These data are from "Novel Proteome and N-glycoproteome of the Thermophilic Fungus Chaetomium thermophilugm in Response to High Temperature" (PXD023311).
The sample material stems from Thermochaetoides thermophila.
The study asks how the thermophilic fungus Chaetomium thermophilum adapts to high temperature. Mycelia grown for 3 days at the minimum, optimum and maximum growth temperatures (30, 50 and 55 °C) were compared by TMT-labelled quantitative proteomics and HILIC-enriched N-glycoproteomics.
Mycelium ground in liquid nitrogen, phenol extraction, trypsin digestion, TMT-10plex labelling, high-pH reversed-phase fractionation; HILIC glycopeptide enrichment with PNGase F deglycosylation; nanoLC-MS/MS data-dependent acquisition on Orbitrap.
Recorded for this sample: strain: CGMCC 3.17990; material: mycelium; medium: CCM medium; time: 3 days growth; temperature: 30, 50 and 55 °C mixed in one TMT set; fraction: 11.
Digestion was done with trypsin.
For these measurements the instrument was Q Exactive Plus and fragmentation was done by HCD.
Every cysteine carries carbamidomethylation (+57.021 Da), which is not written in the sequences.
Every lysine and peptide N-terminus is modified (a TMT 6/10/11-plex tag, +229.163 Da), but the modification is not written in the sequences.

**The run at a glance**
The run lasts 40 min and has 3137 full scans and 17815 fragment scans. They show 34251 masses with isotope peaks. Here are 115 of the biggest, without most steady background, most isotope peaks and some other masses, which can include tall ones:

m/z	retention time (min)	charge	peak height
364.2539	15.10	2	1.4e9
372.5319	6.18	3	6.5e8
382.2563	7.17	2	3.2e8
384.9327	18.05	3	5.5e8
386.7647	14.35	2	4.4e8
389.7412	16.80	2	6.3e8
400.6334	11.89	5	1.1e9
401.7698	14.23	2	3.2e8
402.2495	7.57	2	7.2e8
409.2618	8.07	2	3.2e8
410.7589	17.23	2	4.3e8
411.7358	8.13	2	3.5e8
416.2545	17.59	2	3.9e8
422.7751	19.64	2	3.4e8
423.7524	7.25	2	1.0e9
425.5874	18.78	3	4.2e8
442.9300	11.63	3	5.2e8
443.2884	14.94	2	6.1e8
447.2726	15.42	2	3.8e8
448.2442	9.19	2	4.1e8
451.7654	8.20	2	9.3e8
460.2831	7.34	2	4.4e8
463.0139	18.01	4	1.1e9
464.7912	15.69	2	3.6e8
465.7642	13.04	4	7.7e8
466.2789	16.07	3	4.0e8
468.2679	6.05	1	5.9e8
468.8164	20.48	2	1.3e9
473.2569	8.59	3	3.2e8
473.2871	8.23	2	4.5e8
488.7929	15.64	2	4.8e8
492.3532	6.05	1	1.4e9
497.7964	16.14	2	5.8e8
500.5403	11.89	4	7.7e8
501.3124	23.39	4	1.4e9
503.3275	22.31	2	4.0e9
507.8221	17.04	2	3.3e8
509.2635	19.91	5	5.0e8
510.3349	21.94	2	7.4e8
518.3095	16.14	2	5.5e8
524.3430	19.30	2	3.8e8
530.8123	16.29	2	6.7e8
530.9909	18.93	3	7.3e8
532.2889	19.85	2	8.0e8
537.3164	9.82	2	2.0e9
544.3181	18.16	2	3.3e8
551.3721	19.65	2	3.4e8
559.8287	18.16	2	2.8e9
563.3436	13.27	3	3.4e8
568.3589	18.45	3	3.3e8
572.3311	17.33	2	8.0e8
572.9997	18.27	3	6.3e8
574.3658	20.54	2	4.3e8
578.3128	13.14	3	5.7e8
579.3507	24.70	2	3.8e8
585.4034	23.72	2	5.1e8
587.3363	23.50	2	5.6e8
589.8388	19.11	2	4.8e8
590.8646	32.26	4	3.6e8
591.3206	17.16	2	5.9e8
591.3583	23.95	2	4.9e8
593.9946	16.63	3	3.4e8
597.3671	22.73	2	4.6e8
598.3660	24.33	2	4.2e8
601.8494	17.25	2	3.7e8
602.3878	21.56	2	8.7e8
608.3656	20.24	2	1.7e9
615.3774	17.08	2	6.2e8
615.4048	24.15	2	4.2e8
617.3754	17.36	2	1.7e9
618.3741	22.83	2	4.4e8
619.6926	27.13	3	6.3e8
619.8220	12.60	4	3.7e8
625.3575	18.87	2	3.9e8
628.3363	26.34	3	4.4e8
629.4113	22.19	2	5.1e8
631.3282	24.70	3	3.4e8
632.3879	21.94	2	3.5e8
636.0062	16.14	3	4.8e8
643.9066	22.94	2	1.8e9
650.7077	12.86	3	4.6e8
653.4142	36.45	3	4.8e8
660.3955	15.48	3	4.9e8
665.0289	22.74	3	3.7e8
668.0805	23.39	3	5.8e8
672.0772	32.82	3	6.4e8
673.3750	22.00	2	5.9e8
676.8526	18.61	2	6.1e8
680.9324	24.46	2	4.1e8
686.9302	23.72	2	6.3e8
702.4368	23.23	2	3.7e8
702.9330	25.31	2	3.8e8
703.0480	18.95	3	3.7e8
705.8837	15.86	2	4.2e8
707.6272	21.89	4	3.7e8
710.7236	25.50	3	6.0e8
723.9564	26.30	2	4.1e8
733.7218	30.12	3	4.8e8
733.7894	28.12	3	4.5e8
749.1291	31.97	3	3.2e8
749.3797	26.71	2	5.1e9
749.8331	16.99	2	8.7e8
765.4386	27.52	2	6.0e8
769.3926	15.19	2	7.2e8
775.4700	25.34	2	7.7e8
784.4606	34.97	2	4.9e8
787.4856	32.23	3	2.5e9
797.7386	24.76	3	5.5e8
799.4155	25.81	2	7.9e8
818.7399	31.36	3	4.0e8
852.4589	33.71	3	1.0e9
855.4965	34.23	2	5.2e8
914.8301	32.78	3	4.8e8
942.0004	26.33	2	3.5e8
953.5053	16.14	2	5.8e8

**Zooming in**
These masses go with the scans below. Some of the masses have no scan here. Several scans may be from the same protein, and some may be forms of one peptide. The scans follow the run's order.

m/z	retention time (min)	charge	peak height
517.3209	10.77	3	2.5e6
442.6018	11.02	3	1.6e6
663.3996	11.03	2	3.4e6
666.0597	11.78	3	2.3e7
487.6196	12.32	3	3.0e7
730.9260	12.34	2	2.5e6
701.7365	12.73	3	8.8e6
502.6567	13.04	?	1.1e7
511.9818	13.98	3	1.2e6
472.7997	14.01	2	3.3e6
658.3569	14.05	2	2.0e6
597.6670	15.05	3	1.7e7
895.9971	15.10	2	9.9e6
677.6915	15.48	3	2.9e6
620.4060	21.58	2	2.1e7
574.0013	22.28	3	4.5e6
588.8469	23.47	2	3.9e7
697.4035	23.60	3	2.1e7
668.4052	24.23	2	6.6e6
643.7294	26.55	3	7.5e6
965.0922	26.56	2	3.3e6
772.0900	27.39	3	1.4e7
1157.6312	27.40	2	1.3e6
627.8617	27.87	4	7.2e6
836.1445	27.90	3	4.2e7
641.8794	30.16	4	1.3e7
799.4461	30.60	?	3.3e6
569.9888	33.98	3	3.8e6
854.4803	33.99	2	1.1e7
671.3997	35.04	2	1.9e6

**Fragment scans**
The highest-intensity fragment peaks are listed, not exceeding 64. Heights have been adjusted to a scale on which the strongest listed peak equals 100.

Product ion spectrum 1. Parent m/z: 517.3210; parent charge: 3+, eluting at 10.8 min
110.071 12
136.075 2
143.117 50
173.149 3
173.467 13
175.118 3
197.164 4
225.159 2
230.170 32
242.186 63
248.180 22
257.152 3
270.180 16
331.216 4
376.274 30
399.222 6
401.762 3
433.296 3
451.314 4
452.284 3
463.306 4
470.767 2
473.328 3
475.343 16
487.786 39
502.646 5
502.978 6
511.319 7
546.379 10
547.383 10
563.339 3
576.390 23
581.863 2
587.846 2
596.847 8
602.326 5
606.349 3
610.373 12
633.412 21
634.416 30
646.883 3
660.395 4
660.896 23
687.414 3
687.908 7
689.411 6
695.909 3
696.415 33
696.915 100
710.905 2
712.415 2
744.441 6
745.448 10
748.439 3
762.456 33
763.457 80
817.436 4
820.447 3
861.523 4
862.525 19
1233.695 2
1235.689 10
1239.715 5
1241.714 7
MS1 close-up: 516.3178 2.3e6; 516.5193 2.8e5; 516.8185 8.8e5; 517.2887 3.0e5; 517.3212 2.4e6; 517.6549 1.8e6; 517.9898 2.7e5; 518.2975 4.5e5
ID: TGGKGDISK
Match confidence: 99%
What each peak is: [(230.170, "cleaved tag"), (331.216, "b1"), (376.274, "y1"), (401.762, "b4(2+)"), (463.306, "y2"), (487.786, "b6(2+)"), (511.319, "precursor-H2O(3+)"), (576.390, "y3"), (581.863, "y7(2+)"), (587.846, "b8(2+)"), (610.373, "y8(2+)"), (748.439, "y5")]

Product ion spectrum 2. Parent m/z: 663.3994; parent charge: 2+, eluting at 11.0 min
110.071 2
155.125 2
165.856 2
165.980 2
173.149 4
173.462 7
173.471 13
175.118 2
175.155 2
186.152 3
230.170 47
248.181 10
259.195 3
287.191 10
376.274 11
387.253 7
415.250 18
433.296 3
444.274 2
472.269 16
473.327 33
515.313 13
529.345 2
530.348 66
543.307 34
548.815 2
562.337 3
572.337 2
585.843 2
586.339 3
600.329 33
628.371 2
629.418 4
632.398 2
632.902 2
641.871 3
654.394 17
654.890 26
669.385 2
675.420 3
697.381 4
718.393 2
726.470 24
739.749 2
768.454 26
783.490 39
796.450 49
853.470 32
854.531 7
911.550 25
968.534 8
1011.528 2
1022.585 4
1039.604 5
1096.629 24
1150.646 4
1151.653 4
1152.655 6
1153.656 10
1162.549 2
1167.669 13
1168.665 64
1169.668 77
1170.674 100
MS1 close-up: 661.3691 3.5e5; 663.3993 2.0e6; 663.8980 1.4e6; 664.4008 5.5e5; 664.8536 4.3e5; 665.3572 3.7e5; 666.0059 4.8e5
ID: GQGAGPVGPK
Match confidence: 99%
What each peak is: [(230.170, "cleaved tag"), (259.195, "a1"), (287.191, "b1"), (376.274, "y1"), (387.253, "a2"), (415.250, "b2"), (444.274, "a3"), (472.269, "b3"), (473.327, "y2"), (515.313, "a4"), (530.348, "y3"), (543.307, "b4"), (572.337, "a5"), (600.329, "b5"), (629.418, "y4"), (654.394, "precursor-H2O(2+)"), (654.890, "precursor-NH3(2+)"), (669.385, "a6"), (697.381, "b6"), (726.470, "y5"), (768.454, "a7"), (783.490, "y6"), (796.450, "b7"), (853.470, "b8"), (854.531, "y7"), (911.550, "y8"), (1022.585, "y9-NH3"), (1039.604, "y9")]

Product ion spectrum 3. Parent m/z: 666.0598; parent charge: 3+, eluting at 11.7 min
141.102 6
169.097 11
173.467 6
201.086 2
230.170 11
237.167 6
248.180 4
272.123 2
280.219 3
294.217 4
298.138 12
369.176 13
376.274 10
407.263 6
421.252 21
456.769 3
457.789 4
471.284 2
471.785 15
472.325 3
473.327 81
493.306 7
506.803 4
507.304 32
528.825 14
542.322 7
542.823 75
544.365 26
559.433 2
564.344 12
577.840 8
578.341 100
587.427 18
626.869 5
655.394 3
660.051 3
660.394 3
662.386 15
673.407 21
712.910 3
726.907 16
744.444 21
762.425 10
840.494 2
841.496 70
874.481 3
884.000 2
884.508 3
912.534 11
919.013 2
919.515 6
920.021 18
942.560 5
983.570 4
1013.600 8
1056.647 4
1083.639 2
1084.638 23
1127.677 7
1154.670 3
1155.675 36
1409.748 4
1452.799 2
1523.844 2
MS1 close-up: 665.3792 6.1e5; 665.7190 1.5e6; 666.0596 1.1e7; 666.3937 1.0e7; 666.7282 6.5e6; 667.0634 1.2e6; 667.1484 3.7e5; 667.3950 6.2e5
ID: KPEEAAAPAEAPK
Match confidence: 99%
What each peak is: [(141.102, "internal AP-CO"), (169.097, "internal AP"), (201.086, "internal EA"), (230.170, "cleaved tag"), (237.167, "y2(2+)"), (272.123, "internal EAA"), (294.217, "b1(2+)"), (298.138, "internal PAE"), (369.176, "internal APAE"), (376.274, "y1"), (407.263, "b3(2+)"), (421.252, "y6(2+)"), (456.769, "y7(2+)"), (471.785, "b4(2+)"), (473.327, "y2"), (507.304, "b5(2+)"), (542.823, "b6(2+)"), (544.365, "y3"), (559.433, "a1"), (578.341, "b7(2+)"), (587.427, "b1"), (626.869, "b8(2+)"), (655.394, "y4-H2O"), (660.051, "precursor-H2O(3+)"), (662.386, "b9(2+)"), (673.407, "y4"), (726.907, "b10(2+)"), (744.444, "y5"), (762.425, "b11(2+)"), (841.496, "y6"), (912.534, "y7"), (942.560, "b4"), (983.570, "y8"), (1013.600, "b5"), (1056.647, "a6"), (1084.638, "b6"), (1127.677, "a7"), (1155.675, "b7"), (1409.748, "y12"), (1452.799, "b10"), (1523.844, "b11")]

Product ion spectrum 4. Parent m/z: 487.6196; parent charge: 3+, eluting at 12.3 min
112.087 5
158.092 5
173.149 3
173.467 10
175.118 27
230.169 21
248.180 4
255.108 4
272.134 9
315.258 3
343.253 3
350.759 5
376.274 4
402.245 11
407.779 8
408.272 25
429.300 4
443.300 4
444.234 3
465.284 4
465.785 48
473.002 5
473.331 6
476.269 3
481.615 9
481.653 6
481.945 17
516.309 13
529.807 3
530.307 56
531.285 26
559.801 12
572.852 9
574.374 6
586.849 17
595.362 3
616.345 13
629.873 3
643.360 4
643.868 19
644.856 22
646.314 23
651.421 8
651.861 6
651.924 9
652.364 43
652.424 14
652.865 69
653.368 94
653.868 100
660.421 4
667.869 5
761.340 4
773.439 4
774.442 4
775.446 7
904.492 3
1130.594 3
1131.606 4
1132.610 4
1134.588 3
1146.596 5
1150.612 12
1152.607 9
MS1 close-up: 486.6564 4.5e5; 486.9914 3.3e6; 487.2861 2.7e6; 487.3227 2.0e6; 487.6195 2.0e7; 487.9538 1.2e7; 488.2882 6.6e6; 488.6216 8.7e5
ID: LKDDEINR
Match confidence: 99%
What each peak is: [(112.087, "R-NH3 immonium"), (158.092, "y1-NH3"), (175.118, "y1"), (230.169, "cleaved tag"), (272.134, "y2-NH3"), (315.258, "a1"), (343.253, "b1"), (350.759, "b2(2+)"), (402.245, "y3"), (408.272, "b3(2+)"), (465.785, "b4(2+)"), (481.615, "precursor-H2O(3+)"), (481.945, "precursor-NH3(3+)"), (530.307, "b5(2+)"), (531.285, "y4"), (559.801, "y7(2+)"), (586.849, "b6(2+)"), (643.868, "b7(2+)"), (646.314, "y5"), (761.340, "y6")]

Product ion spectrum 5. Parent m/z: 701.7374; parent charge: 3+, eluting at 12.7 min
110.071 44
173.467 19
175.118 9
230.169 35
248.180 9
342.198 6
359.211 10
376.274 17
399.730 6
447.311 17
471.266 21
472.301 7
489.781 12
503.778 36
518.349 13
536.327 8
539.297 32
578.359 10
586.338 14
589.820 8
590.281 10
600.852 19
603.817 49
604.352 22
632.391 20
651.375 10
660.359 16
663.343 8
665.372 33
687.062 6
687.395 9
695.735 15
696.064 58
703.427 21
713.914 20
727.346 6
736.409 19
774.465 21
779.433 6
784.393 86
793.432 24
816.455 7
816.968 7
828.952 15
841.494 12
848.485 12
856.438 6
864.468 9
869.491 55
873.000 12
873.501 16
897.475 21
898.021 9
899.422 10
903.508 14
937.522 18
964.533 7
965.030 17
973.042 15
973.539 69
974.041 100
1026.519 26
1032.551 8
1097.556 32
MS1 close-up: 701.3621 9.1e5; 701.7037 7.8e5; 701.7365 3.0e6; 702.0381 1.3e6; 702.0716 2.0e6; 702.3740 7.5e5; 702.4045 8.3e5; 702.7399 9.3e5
ID: ELNKQEEAANAAK
Match confidence: 99%
What each peak is: [(230.169, "cleaved tag"), (359.211, "b1"), (376.274, "y1"), (447.311, "y2"), (518.349, "y3"), (536.327, "b5(2+)"), (586.338, "b3"), (600.852, "b6(2+)"), (632.391, "y4"), (665.372, "b7(2+)"), (695.735, "precursor-H2O(3+)"), (696.064, "precursor-NH3(3+)"), (703.427, "y5"), (736.409, "b9(2+)"), (774.465, "y6"), (793.432, "b10(2+)"), (816.455, "y11(2+)"), (828.952, "b11(2+)"), (864.468, "b12(2+)"), (873.000, "y12(2+)"), (873.501, "y12(2+) isotope"), (903.508, "y7"), (1032.551, "y8")]
Looks chimeric with: SVTSPPAHAELPSEPAQR (3+, m/z 701.71): y1 175.118, y4 471.266, b4 604.352, y7 784.393, b7 869.491, y8 897.475, y9 1026.519, y10 1097.556

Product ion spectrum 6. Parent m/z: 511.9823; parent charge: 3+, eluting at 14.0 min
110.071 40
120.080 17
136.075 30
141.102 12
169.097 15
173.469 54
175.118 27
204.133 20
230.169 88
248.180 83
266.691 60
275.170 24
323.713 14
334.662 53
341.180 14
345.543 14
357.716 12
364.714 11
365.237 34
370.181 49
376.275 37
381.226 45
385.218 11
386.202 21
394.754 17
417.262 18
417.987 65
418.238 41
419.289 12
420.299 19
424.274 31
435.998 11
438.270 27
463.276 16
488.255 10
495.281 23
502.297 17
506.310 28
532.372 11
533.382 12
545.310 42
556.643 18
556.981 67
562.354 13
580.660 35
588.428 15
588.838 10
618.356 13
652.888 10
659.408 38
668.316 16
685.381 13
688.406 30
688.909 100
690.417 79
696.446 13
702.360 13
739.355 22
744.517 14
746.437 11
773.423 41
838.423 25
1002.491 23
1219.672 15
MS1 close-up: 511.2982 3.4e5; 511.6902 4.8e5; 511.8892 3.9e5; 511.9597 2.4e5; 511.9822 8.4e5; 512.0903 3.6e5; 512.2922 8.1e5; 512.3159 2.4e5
ID: KSNSPWK
Match confidence: 90%
What each peak is: [(230.169, "cleaved tag"), (364.714, "y4-H2O(2+)"), (376.275, "y1"), (394.754, "b3(2+)"), (438.270, "b4(2+)"), (506.310, "precursor-NH3(3+)"), (562.354, "y2"), (659.408, "y3"), (746.437, "y4")]

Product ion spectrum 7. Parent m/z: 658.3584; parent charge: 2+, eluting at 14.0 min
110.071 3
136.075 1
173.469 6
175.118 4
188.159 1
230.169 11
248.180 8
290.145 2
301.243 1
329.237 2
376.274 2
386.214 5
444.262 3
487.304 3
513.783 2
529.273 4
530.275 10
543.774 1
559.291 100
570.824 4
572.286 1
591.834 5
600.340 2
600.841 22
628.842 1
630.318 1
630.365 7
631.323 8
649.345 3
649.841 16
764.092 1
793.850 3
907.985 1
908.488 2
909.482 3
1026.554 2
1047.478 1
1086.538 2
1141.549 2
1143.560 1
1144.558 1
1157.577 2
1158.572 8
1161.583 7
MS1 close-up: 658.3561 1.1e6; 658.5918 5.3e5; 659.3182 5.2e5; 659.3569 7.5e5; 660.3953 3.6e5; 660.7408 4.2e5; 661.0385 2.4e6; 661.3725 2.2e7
ID: unknown

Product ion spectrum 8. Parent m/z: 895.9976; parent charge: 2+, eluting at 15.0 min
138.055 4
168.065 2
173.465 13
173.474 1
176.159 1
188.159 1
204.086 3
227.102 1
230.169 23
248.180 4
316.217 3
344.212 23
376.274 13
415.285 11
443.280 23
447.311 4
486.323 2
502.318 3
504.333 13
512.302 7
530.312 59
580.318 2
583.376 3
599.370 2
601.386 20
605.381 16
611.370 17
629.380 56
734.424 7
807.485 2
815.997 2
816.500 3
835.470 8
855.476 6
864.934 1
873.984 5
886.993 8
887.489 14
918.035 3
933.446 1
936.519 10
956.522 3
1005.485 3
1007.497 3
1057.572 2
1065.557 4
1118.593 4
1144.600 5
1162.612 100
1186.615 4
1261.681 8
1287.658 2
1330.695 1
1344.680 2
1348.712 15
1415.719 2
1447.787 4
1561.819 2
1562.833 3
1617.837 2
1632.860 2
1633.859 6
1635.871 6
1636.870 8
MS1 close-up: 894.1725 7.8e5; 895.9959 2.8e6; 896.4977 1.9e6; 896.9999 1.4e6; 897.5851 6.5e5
ID: NVSVPETTETGAK
Match confidence: 99%
What each peak is: [(227.102, "internal PE"), (230.169, "cleaved tag"), (316.217, "a1"), (344.212, "b1"), (376.274, "y1"), (415.285, "a2"), (443.280, "b2"), (447.311, "y2"), (486.323, "y3-H2O"), (502.318, "a3"), (504.333, "y3"), (512.302, "b3-H2O"), (530.312, "b3"), (601.386, "a4"), (605.381, "y4"), (611.370, "b4-H2O"), (629.380, "b4"), (734.424, "y5"), (835.470, "y6"), (855.476, "b6"), (886.993, "precursor-H2O(2+)"), (887.489, "precursor-NH3(2+)"), (936.519, "y7"), (956.522, "b7"), (1057.572, "b8"), (1065.557, "y8"), (1144.600, "y9-H2O"), (1162.612, "y9"), (1186.615, "b9"), (1261.681, "y10"), (1287.658, "b10"), (1330.695, "y11-H2O"), (1344.680, "b11"), (1348.712, "y11"), (1415.719, "b12"), (1447.787, "y12")]

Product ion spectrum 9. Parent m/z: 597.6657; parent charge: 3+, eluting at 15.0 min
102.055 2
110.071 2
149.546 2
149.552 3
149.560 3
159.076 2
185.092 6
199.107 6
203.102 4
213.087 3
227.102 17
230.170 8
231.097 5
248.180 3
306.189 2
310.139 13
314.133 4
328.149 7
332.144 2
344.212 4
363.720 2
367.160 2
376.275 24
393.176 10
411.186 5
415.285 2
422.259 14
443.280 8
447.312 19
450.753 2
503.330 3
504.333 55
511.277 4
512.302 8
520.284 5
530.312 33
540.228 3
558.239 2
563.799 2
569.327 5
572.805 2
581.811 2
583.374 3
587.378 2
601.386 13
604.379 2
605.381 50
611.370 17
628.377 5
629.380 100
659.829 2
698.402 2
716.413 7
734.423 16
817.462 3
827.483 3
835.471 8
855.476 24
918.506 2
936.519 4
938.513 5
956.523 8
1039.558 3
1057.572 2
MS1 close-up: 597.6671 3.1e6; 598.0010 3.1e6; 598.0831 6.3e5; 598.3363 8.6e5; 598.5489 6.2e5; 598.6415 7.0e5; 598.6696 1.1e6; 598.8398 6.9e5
The same neutral mass as scan 8, at another charge and at about the same time. The peaks in common include that scan's b8, y1, y2, y3, y4, y5, y6 and y7.
ID: NVSVPETTETGAK
Match confidence: 99%
What each peak is: [(102.055, "E immonium"), (159.076, "internal TG"), (185.092, "internal TT-H2O"), (199.107, "internal PE-CO"), (203.102, "internal TT"), (213.087, "internal ET-H2O"), (227.102, "internal PE"), (230.170, "cleaved tag"), (231.097, "internal ET"), (310.139, "internal PET-H2O"), (314.133, "internal ETT-H2O"), (328.149, "internal PET"), (332.144, "internal ETT"), (344.212, "b1"), (376.275, "y1"), (415.285, "a2"), (443.280, "b2"), (447.312, "y2"), (504.333, "y3"), (512.302, "b3-H2O"), (530.312, "b3"), (558.239, "internal PETTE"), (572.805, "y9-H2O(2+)"), (581.811, "y9(2+)"), (601.386, "a4"), (605.381, "y4"), (611.370, "b4-H2O"), (629.380, "b4"), (716.413, "y5-H2O"), (734.423, "y5"), (817.462, "y6-H2O"), (827.483, "a6"), (835.471, "y6"), (855.476, "b6"), (918.506, "y7-H2O"), (936.519, "y7"), (938.513, "b7-H2O"), (956.523, "b7"), (1039.558, "b8-H2O"), (1057.572, "b8")]

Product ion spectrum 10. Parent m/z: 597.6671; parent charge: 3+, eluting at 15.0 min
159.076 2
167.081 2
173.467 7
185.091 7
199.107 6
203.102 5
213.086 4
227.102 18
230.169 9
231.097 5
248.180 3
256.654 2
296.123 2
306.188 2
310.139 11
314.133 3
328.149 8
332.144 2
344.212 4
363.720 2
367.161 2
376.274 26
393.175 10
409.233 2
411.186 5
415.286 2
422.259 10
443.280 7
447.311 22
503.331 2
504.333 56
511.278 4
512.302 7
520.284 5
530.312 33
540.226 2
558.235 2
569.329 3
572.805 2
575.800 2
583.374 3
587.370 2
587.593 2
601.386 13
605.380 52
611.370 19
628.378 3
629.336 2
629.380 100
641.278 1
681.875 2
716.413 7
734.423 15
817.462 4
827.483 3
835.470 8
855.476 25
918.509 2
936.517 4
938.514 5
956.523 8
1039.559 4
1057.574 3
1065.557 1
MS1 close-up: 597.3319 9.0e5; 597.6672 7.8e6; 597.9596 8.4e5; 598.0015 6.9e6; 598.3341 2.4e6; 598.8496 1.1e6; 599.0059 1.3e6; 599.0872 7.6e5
Same neutral mass as scan 8, at another charge and at about the same time. Recurring here: that scan's y1, y2, y3, y4, y5, y6, y7 and y8.
ID: NVSVPETTETGAK
Match confidence: 99%
What each peak is: [(159.076, "internal TG"), (185.091, "internal TT-H2O"), (199.107, "internal PE-CO"), (203.102, "internal TT"), (213.086, "internal ET-H2O"), (227.102, "internal PE"), (230.169, "cleaved tag"), (231.097, "internal ET"), (310.139, "internal PET-H2O"), (314.133, "internal ETT-H2O"), (328.149, "internal PET"), (332.144, "internal ETT"), (344.212, "b1"), (376.274, "y1"), (409.233, "y6-H2O(2+)"), (415.286, "a2"), (443.280, "b2"), (447.311, "y2"), (504.333, "y3"), (512.302, "b3-H2O"), (530.312, "b3"), (558.235, "internal PETTE"), (572.805, "y9-H2O(2+)"), (587.370, "y4-H2O"), (601.386, "a4"), (605.380, "y4"), (611.370, "b4-H2O"), (629.380, "b4"), (716.413, "y5-H2O"), (734.423, "y5"), (817.462, "y6-H2O"), (827.483, "a6"), (835.470, "y6"), (855.476, "b6"), (918.509, "y7-H2O"), (936.517, "y7"), (938.514, "b7-H2O"), (956.523, "b7"), (1039.559, "b8-H2O"), (1057.574, "b8"), (1065.557, "y8")]

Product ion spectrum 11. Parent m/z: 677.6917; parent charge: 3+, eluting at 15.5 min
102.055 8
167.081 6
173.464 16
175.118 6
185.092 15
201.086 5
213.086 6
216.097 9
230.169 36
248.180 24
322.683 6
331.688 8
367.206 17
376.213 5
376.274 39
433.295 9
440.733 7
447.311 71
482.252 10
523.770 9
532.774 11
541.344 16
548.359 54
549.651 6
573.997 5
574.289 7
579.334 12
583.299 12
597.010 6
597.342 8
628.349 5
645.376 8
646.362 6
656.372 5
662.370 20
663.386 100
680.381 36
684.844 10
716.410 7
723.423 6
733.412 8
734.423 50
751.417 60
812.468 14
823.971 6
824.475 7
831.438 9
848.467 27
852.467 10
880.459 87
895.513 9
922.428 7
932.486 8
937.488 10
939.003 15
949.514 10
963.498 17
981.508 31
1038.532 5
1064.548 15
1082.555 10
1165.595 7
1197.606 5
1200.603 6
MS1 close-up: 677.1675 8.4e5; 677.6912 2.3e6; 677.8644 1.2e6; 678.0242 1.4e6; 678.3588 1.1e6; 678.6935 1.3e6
ID: TFTTAETTTNAN[Deamidated]TAK
Match confidence: 99%
What each peak is: [(102.055, "E immonium"), (201.086, "internal AE"), (216.097, "internal TN"), (230.169, "cleaved tag"), (376.274, "y1"), (447.311, "y2"), (548.359, "y3"), (579.334, "b3"), (645.376, "y4-H2O"), (646.362, "y4-NH3"), (662.370, "b4-H2O"), (663.386, "y4"), (680.381, "b4"), (716.410, "y5-H2O"), (723.423, "a5"), (733.412, "b5-H2O"), (734.423, "y5"), (751.417, "b5"), (831.438, "y6-NH3"), (848.467, "y6"), (852.467, "a6"), (880.459, "b6"), (932.486, "y7-NH3"), (949.514, "y7"), (963.498, "b7-H2O"), (981.508, "b7"), (1064.548, "b8-H2O"), (1082.555, "b8"), (1165.595, "b9-H2O")]

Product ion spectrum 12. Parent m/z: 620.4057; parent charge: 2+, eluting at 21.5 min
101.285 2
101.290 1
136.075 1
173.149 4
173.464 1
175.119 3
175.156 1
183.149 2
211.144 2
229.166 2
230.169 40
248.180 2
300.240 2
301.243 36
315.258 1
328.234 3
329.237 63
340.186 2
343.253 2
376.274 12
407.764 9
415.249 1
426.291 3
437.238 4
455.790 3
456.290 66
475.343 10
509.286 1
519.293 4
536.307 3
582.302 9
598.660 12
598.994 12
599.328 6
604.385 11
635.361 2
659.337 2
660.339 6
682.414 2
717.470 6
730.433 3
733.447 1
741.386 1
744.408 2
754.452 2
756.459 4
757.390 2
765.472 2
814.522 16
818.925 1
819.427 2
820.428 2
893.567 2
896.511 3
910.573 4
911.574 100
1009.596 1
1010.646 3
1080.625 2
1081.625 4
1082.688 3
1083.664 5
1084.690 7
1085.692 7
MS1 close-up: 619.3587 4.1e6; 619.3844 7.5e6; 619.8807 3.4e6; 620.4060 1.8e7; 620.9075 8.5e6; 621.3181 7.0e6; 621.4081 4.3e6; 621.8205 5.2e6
ID: VPPLEVK
Match confidence: 99%
What each peak is: [(183.149, "internal PL-CO"), (211.144, "internal PL"), (230.169, "cleaved tag"), (301.243, "a1"), (329.237, "b1"), (340.186, "internal PLE"), (376.274, "y1"), (407.764, "y5(2+)"), (426.291, "b2"), (437.238, "internal PPLE"), (456.290, "y6(2+)"), (475.343, "y2"), (536.307, "internal PPLEV"), (604.385, "y3"), (717.470, "y4"), (765.472, "b5"), (814.522, "y5"), (893.567, "y6-H2O"), (911.574, "y6")]

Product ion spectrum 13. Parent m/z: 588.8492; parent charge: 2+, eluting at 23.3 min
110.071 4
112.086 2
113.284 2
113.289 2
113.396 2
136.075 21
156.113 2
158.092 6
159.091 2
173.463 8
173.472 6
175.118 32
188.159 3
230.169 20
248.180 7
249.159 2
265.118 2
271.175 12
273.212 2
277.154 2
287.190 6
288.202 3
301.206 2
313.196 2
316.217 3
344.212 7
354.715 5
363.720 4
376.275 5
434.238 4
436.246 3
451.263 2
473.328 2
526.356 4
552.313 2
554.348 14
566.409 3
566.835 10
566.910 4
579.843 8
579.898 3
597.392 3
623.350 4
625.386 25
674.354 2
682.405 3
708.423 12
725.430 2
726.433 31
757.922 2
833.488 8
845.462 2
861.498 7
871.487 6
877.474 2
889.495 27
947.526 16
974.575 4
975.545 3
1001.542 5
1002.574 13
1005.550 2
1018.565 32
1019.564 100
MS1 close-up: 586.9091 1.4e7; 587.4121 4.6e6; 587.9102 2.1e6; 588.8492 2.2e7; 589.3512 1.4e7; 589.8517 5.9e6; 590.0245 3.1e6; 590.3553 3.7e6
ID: GGPLATYLR
Match confidence: 99%
What each peak is: [(112.086, "R-NH3 immonium"), (136.075, "Y immonium"), (158.092, "y1-NH3"), (175.118, "y1"), (230.169, "cleaved tag"), (249.159, "internal YL-CO"), (265.118, "internal TY"), (271.175, "y2-NH3"), (277.154, "internal YL"), (287.190, "b1"), (288.202, "y2"), (316.217, "a2"), (344.212, "b2"), (434.238, "y3-NH3"), (451.263, "y3"), (526.356, "a4"), (552.313, "y4"), (554.348, "b4"), (579.843, "precursor-H2O(2+)"), (597.392, "a5"), (623.350, "y5"), (625.386, "b5"), (708.423, "b6-H2O"), (726.433, "b6"), (833.488, "y7"), (861.498, "a7"), (871.487, "b7-H2O"), (889.495, "b7"), (1002.574, "b8")]

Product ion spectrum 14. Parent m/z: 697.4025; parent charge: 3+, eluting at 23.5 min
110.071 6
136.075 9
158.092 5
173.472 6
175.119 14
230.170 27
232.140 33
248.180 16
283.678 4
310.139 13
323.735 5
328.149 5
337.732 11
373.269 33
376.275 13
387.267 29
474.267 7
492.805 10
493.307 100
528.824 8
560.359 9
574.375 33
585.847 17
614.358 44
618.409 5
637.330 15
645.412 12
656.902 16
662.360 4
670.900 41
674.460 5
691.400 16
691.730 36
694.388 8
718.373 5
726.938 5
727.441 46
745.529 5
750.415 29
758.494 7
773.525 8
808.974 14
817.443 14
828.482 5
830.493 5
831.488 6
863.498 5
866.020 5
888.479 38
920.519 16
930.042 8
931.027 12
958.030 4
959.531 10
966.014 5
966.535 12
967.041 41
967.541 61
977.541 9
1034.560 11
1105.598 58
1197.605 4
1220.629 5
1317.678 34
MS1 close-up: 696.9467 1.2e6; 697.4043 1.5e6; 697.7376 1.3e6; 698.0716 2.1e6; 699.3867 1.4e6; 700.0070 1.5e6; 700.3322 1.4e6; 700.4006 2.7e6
ID: SKVPDANGILYLEGR
Match confidence: 99%
What each peak is: [(136.075, "Y immonium"), (158.092, "y1-NH3"), (175.119, "y1"), (230.170, "cleaved tag"), (232.140, "y2"), (337.732, "b2(2+)"), (387.267, "b3(2+)"), (474.267, "y4"), (493.307, "b5(2+)"), (528.824, "b6(2+)"), (585.847, "b7(2+)"), (614.358, "b8(2+)"), (637.330, "y5"), (670.900, "b9(2+)"), (674.460, "b2"), (691.400, "precursor-H2O(3+)"), (691.730, "precursor-NH3(3+)"), (727.441, "b10(2+)"), (745.529, "a3"), (750.415, "y6"), (773.525, "b3"), (808.974, "b11(2+)"), (863.498, "y7"), (920.519, "y8"), (930.042, "b13(2+)"), (1034.560, "y9"), (1105.598, "y10"), (1220.629, "y11"), (1317.678, "y12")]

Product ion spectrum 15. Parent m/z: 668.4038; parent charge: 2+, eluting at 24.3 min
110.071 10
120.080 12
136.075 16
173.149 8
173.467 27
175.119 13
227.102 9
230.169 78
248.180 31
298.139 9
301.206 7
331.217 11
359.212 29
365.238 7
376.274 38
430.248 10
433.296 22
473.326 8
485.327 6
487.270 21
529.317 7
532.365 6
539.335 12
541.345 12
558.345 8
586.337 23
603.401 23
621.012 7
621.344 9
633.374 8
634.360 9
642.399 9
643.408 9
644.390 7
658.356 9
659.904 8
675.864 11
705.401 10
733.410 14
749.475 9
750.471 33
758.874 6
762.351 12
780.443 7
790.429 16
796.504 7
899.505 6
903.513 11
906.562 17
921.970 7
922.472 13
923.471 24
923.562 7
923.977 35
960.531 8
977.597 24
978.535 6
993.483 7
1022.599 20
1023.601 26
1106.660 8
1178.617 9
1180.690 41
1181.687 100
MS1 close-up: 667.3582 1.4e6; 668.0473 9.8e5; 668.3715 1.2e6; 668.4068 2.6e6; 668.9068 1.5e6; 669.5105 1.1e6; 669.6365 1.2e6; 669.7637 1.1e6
ID: EAGVFGLGK
Match confidence: 99%
What each peak is: [(120.080, "F immonium"), (230.169, "cleaved tag"), (331.217, "a1"), (359.212, "b1"), (376.274, "y1"), (430.248, "b2"), (433.296, "y2"), (487.270, "b3"), (558.345, "a4"), (586.337, "b4"), (603.401, "y4"), (733.410, "b5"), (750.471, "y5"), (790.429, "b6"), (903.513, "b7"), (906.562, "y7"), (960.531, "b8"), (977.597, "y8")]
Looks chimeric with: TTTTATTAPEAALGVLPR (3+, m/z 667.38): y1 175.119, y5 541.345, b4 634.360, b5 705.401, y8 796.504, b8 978.535, y10 1022.599

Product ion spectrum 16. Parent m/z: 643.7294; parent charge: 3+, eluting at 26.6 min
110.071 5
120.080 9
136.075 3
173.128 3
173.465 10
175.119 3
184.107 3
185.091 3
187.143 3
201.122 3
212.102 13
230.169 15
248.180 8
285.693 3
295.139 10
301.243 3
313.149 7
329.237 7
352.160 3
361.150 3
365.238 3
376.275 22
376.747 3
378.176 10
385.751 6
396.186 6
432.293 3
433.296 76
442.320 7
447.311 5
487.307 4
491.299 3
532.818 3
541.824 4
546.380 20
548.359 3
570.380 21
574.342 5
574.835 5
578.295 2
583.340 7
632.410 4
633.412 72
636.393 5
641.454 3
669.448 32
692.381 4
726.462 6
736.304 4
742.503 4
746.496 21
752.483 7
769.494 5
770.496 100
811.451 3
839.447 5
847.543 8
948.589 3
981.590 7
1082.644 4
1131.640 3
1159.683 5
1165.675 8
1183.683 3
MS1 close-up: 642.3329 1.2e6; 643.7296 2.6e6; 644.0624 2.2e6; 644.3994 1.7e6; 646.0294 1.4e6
ID: VLQVTPNTTISLGK
Match confidence: 99%
What each peak is: [(173.128, "internal VT-CO"), (184.107, "internal PN-CO"), (201.122, "internal VT"), (212.102, "internal PN"), (230.169, "cleaved tag"), (295.139, "internal TPN-H2O"), (301.243, "a1"), (313.149, "internal TPN"), (329.237, "b1"), (365.238, "y5-NH3(2+)"), (376.275, "y1"), (433.296, "y2"), (442.320, "b2"), (546.380, "y3"), (570.380, "b3"), (633.412, "y4"), (641.454, "a4"), (669.448, "b4"), (742.503, "a5"), (746.496, "y5"), (752.483, "b5-H2O"), (770.496, "b5"), (847.543, "y6"), (948.589, "y7"), (981.590, "b7"), (1082.644, "b8"), (1159.683, "y9"), (1165.675, "b9-H2O"), (1183.683, "b9")]

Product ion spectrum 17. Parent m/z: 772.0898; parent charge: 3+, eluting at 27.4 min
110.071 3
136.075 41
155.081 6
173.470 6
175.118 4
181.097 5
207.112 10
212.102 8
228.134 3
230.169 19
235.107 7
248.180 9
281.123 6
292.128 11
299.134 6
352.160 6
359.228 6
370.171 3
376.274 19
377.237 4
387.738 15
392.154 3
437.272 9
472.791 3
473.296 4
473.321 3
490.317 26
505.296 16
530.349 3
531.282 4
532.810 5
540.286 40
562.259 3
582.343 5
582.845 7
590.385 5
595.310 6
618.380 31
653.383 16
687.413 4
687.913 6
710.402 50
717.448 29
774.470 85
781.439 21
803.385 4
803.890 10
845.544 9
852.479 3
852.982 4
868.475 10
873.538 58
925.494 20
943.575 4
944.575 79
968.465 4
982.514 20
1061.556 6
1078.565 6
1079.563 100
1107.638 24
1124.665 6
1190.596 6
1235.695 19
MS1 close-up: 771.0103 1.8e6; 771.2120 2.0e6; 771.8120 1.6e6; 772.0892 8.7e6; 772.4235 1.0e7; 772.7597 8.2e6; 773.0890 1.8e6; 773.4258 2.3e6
ID: FQIVGVAYQPGGSAGYNK
Match confidence: 99%
What each peak is: [(136.075, "Y immonium"), (155.081, "internal PG"), (207.112, "internal AY-CO"), (212.102, "internal PGG"), (228.134, "internal GVA"), (230.169, "cleaved tag"), (235.107, "internal AY"), (292.128, "internal YQ"), (299.134, "internal PGGS"), (370.171, "internal PGGSA"), (376.274, "y1"), (377.237, "b1"), (473.296, "y2-NH3"), (490.317, "y2"), (505.296, "b2"), (531.282, "y9-H2O(2+)"), (540.286, "y9(2+)"), (590.385, "a3"), (595.310, "y10-H2O(2+)"), (618.380, "b3"), (653.383, "y3"), (710.402, "y4"), (717.448, "b4"), (774.470, "b5"), (781.439, "y5"), (845.544, "a6"), (868.475, "y6"), (873.538, "b6"), (925.494, "y7"), (944.575, "b7"), (982.514, "y8"), (1061.556, "y9-H2O"), (1079.563, "y9"), (1107.638, "b8"), (1190.596, "y10-NH3"), (1235.695, "b9")]

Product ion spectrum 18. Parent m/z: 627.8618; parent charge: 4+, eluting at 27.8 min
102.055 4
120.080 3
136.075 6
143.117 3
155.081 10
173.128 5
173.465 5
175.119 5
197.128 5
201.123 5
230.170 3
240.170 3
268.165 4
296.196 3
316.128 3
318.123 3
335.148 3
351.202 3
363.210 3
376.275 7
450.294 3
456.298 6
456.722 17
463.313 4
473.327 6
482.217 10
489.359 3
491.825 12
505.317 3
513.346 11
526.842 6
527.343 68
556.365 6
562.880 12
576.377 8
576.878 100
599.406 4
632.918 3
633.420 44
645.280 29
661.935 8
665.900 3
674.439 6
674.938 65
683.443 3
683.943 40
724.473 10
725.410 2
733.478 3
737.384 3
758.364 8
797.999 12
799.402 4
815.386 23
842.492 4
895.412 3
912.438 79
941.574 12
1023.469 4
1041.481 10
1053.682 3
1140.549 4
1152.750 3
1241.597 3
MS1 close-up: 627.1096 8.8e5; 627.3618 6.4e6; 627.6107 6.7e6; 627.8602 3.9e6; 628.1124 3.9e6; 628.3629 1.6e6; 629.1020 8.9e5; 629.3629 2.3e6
ID: GKLPAGAVITVEPGIYFCR with an M+2 precursor
Match confidence: 99%
What each peak is: [(102.055, "E immonium"), (120.080, "F immonium"), (136.075, "Y immonium"), (155.081, "internal PG"), (173.128, "internal TV-CO"), (175.119, "y1"), (201.123, "internal TV"), (230.170, "cleaved tag"), (268.165, "internal PGI"), (318.123, "y2-NH3"), (335.148, "y2"), (456.722, "y7(2+)"), (463.313, "b5(2+)"), (482.217, "y3"), (491.825, "b6(2+)"), (527.343, "b7(2+)"), (576.878, "b8(2+)"), (633.420, "b9(2+)"), (645.280, "y4"), (674.938, "b10-H2O(2+)"), (683.943, "b10(2+)"), (724.473, "b11-H2O(2+)"), (733.478, "b11(2+)"), (758.364, "y5"), (797.999, "b12(2+)"), (815.386, "y6"), (895.412, "y7-NH3"), (912.438, "y7"), (1023.469, "y8-H2O"), (1041.481, "y8"), (1053.682, "b7"), (1140.549, "y9"), (1152.750, "b8"), (1241.597, "y10")]

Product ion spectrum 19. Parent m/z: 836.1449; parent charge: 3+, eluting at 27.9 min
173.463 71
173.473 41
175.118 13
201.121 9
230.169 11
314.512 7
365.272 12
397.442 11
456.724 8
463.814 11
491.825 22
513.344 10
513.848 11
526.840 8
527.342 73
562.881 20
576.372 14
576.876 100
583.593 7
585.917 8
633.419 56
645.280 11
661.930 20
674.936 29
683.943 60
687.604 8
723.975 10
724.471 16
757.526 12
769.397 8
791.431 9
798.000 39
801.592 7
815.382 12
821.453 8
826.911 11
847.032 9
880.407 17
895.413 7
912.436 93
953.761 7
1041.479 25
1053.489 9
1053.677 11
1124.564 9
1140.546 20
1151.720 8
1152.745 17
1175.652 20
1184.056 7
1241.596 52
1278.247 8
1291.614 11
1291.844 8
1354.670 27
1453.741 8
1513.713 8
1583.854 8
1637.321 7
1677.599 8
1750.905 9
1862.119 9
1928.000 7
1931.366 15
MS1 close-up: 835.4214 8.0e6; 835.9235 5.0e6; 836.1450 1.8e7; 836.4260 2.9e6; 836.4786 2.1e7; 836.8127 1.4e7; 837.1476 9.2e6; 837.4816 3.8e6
ID: GKLPAGAVITVEPGIYFCR
Match confidence: 99%
What each peak is: [(175.118, "y1"), (201.121, "internal TV"), (230.169, "cleaved tag"), (456.724, "y7(2+)"), (491.825, "b6(2+)"), (527.342, "b7(2+)"), (576.876, "b8(2+)"), (633.419, "b9(2+)"), (645.280, "y4"), (674.936, "b10-H2O(2+)"), (683.943, "b10(2+)"), (724.471, "b11-H2O(2+)"), (757.526, "b3"), (798.000, "b12(2+)"), (815.382, "y6"), (895.413, "y7-NH3"), (912.436, "y7"), (1041.479, "y8"), (1053.677, "b7"), (1140.546, "y9"), (1152.745, "b8"), (1241.596, "y10"), (1354.670, "y11"), (1453.741, "y12")]

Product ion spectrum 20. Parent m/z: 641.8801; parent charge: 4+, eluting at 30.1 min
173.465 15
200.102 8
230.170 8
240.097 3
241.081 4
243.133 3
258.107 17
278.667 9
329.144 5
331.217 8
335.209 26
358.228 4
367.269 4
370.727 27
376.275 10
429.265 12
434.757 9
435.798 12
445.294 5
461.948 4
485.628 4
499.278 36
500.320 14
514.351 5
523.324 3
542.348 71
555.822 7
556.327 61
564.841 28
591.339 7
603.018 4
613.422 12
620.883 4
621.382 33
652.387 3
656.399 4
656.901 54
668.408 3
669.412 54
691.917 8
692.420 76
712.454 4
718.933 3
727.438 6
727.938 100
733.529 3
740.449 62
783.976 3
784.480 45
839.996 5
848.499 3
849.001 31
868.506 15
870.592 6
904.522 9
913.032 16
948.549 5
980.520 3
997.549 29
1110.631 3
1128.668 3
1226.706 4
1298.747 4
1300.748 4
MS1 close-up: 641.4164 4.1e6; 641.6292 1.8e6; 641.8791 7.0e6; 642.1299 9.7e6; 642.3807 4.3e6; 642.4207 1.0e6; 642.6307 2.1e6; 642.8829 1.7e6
ID: TPQLAQELAAALEEHKK
Match confidence: 99%
What each peak is: [(200.102, "internal AQ"), (230.170, "cleaved tag"), (240.097, "internal QE-H2O"), (243.133, "internal EL"), (258.107, "internal QE"), (329.144, "internal AQE"), (331.217, "b1"), (367.269, "y2(2+)"), (376.275, "y1"), (435.798, "y3(2+)"), (461.948, "y8(3+)"), (485.628, "y9(3+)"), (500.320, "y4(2+)"), (523.324, "y10(3+)"), (556.327, "b3"), (564.841, "y5(2+)"), (621.382, "y6(2+)"), (652.387, "b4-NH3"), (656.901, "y7(2+)"), (669.412, "b4"), (692.420, "y8(2+)"), (712.454, "a5"), (718.933, "y9-H2O(2+)"), (727.938, "y9(2+)"), (733.529, "y2"), (740.449, "b5"), (784.480, "y10(2+)"), (839.996, "y11-H2O(2+)"), (849.001, "y11(2+)"), (868.506, "b6"), (870.592, "y3"), (904.522, "y12-NH3(2+)"), (913.032, "y12(2+)"), (948.549, "y13(2+)"), (980.520, "b7-NH3"), (997.549, "b7"), (1110.631, "b8"), (1128.668, "y5")]

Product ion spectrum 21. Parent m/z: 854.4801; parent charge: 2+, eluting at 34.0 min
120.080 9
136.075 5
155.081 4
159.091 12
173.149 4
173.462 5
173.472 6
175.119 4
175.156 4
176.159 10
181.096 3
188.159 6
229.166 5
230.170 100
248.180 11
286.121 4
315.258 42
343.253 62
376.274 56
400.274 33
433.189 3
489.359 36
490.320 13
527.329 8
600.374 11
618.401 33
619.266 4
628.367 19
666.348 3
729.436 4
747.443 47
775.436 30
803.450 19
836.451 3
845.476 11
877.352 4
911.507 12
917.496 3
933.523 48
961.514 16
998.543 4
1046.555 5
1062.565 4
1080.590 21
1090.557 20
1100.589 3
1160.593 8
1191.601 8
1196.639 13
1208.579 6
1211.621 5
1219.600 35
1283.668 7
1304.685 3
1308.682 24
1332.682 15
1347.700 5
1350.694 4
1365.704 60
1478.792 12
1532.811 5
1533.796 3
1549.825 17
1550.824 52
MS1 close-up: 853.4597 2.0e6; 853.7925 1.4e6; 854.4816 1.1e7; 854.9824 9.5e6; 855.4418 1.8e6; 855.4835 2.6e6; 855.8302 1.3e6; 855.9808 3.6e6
ID: IGPMFWEEIK
Match confidence: 99%
What each peak is: [(120.080, "F immonium"), (155.081, "internal GP"), (159.091, "W immonium"), (230.170, "cleaved tag"), (286.121, "internal GPM"), (315.258, "a1"), (343.253, "b1"), (376.274, "y1"), (400.274, "b2"), (433.189, "internal GPMF"), (489.359, "y2"), (600.374, "a4"), (618.401, "y3"), (628.367, "b4"), (729.436, "y4-H2O"), (747.443, "y4"), (775.436, "b5"), (845.476, "precursor-H2O(2+)"), (933.523, "y5"), (961.514, "b6"), (1062.565, "a7"), (1080.590, "y6"), (1090.557, "b7"), (1191.601, "a8"), (1211.621, "y7"), (1219.600, "b8"), (1304.685, "a9"), (1308.682, "y8"), (1332.682, "b9"), (1347.700, "y9-H2O"), (1365.704, "y9")]

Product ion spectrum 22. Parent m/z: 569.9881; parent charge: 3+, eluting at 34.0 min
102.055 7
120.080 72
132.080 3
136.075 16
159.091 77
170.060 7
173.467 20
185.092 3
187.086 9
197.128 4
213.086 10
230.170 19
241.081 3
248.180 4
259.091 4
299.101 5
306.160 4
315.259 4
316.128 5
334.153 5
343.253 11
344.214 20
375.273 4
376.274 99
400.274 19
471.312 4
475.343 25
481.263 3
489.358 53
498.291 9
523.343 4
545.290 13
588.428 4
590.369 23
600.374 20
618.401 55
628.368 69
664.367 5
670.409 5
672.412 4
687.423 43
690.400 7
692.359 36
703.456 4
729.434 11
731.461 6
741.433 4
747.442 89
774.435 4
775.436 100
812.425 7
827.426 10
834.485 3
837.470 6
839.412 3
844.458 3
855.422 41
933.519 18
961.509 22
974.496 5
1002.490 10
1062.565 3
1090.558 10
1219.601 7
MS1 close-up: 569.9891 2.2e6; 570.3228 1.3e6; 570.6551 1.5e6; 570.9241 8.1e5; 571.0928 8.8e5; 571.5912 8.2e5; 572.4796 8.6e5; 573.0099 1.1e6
Same neutral mass as scan 21, in a different charge state and at about the same time. Shared peaks include scan 21's b6, b7, b8, y1, y2, y3, y4 and y5.
ID: IGPMFWEEIK
Match confidence: 99%
What each peak is: [(102.055, "E immonium"), (120.080, "F immonium"), (159.091, "W immonium"), (230.170, "cleaved tag"), (241.081, "internal EE-H2O"), (259.091, "internal EE"), (306.160, "internal FW-CO"), (315.259, "a1"), (316.128, "internal WE"), (334.153, "internal FW"), (343.253, "b1"), (376.274, "y1"), (400.274, "b2"), (489.358, "y2"), (600.374, "a4"), (618.401, "y3"), (628.368, "b4"), (729.434, "y4-H2O"), (747.442, "y4"), (775.436, "b5"), (933.519, "y5"), (961.509, "b6"), (1062.565, "a7"), (1090.558, "b7"), (1219.601, "b8")]

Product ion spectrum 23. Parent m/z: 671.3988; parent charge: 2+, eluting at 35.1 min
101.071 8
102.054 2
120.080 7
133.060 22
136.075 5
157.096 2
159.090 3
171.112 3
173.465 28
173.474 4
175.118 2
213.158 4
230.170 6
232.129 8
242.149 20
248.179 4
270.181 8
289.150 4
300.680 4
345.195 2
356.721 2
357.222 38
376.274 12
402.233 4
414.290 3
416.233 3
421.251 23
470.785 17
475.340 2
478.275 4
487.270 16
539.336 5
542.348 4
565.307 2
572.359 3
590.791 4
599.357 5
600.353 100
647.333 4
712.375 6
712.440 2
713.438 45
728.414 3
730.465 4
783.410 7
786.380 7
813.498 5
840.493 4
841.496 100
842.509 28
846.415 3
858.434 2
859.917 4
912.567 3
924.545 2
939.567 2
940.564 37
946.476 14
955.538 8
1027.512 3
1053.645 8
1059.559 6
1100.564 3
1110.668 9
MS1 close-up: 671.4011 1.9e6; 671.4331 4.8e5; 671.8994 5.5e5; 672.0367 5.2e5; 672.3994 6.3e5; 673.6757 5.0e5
ID: DAAILQVLGVN
Match confidence: 99%
What each peak is: [(101.071, "Q immonium"), (133.060, "y1"), (157.096, "internal GV"), (171.112, "internal LG"), (213.158, "internal VL"), (230.170, "cleaved tag"), (232.129, "y2"), (242.149, "internal LQ"), (270.181, "internal VLG"), (289.150, "y3"), (345.195, "b1"), (402.233, "y4"), (416.233, "b2"), (487.270, "b3"), (572.359, "a4"), (600.353, "b4"), (713.438, "b5"), (813.498, "a6"), (841.496, "b6"), (912.567, "a7"), (940.564, "b7"), (1053.645, "b8"), (1110.668, "b9")]

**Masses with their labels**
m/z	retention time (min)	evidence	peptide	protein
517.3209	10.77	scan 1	TGGKGDISK	Glucose-6-phosphate isomerase (G0S6P5)
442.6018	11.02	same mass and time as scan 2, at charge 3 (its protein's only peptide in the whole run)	GQGAGPVGPK	J domain-containing protein (G0SD80) (rests on one peptide)
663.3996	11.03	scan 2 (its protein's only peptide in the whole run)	GQGAGPVGPK	J domain-containing protein (G0SD80) (rests on one peptide)
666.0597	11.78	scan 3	KPEEAAAPAEAPK	NUP152
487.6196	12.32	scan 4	LKDDEINR	1,3-beta-glucanosyltransferase (G0S249)
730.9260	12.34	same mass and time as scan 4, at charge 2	LKDDEINR	1,3-beta-glucanosyltransferase (G0S249)
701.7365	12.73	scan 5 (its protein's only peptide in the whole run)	ELNKQEEAANAAK	LYR family protein (G0S145) (rests on one peptide)
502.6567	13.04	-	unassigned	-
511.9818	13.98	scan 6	KSNSPWK	NUP152
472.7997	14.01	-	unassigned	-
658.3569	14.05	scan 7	unassigned	-
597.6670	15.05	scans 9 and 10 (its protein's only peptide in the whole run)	NVSVPETTETGAK	UBL3-like ubiquitin domain-containing protein (G0S4A8) (rests on one peptide)
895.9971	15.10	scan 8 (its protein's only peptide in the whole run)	NVSVPETTETGAK	UBL3-like ubiquitin domain-containing protein (G0S4A8) (rests on one peptide)
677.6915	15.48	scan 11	TFTTAETTTNAN[Deamidated]TAK	Glucose-6-phosphate isomerase (G0S6P5)
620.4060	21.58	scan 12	VPPLEVK	1,3-beta-glucanosyltransferase (G0S249)
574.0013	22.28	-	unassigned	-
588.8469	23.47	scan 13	GGPLATYLR	Cellobiose dehydrogenase-like protein (G0S434)
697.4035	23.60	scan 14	SKVPDANGILYLEGR	Xaa-Pro aminopeptidase (G0S3I4)
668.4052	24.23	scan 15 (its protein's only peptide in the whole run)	EAGVFGLGK	Insecticidal crystal toxin domain-containing protein (G0RZ25) (rests on one peptide)
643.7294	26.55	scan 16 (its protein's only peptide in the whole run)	VLQVTPNTTISLGK	tRNA (adenine(58)-N(1))-methyltransferase non-catalytic subunit TRM6 (G0S3F1) (rests on one peptide)
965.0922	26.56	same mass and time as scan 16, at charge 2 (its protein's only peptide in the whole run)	VLQVTPNTTISLGK	tRNA (adenine(58)-N(1))-methyltransferase non-catalytic subunit TRM6 (G0S3F1) (rests on one peptide)
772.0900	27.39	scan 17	FQIVGVAYQPGGSAGYNK	1,3-beta-glucanosyltransferase (G0S249)
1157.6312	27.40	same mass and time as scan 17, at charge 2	FQIVGVAYQPGGSAGYNK	1,3-beta-glucanosyltransferase (G0S249)
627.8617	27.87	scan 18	GKLPAGAVITVEPGIYFCR with an M+2 precursor	Xaa-Pro aminopeptidase (G0S3I4)
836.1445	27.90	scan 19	GKLPAGAVITVEPGIYFCR	Xaa-Pro aminopeptidase (G0S3I4)
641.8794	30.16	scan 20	TPQLAQELAAALEEHKK	NUP152
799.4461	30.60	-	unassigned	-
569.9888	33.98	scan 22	IGPMFWEEIK	Cellobiose dehydrogenase-like protein (G0S434)
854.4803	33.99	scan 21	IGPMFWEEIK	Cellobiose dehydrogenase-like protein (G0S434)
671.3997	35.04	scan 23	DAAILQVLGVN	1,3-beta-glucanosyltransferase (G0S249)

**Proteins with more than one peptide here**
- Scans 1 and 11: 2 peptides of Glucose-6-phosphate isomerase (CTHT_0035120, G0S6P5, Chaetomium thermophilum). These scans cover residues 223-237 and 244-252 of its 562 residues.
- Scans 3, 6 and 20: 3 peptides of Nucleoporin NUP152 (NUP152, G0SDP9, Chaetomium thermophilum). These scans cover residues 612-624, 1328-1334 and 1407-1423 of its 1463 residues.
- Scans 4, 12, 17 and 23: 4 peptides of 1,3-beta-glucanosyltransferase (CTHT_0015980, G0S249, Chaetomium thermophilum). These scans cover residues 18-24, 37-54, 70-80 and 422-429 of its 482 residues.
- Scans 13, 21 and 22: 2 peptides of Cellobiose dehydrogenase-like protein (CTHT_0022390, G0S434, Chaetomium thermophilum). These scans cover residues 439-447 and 601-610 of its 832 residues.
- Scans 14, 18 and 19: 2 peptides of Xaa-Pro aminopeptidase (CTHT_0021370, G0S3I4, Chaetomium thermophilum). These scans cover residues 28-42 and 385-403 of its 466 residues.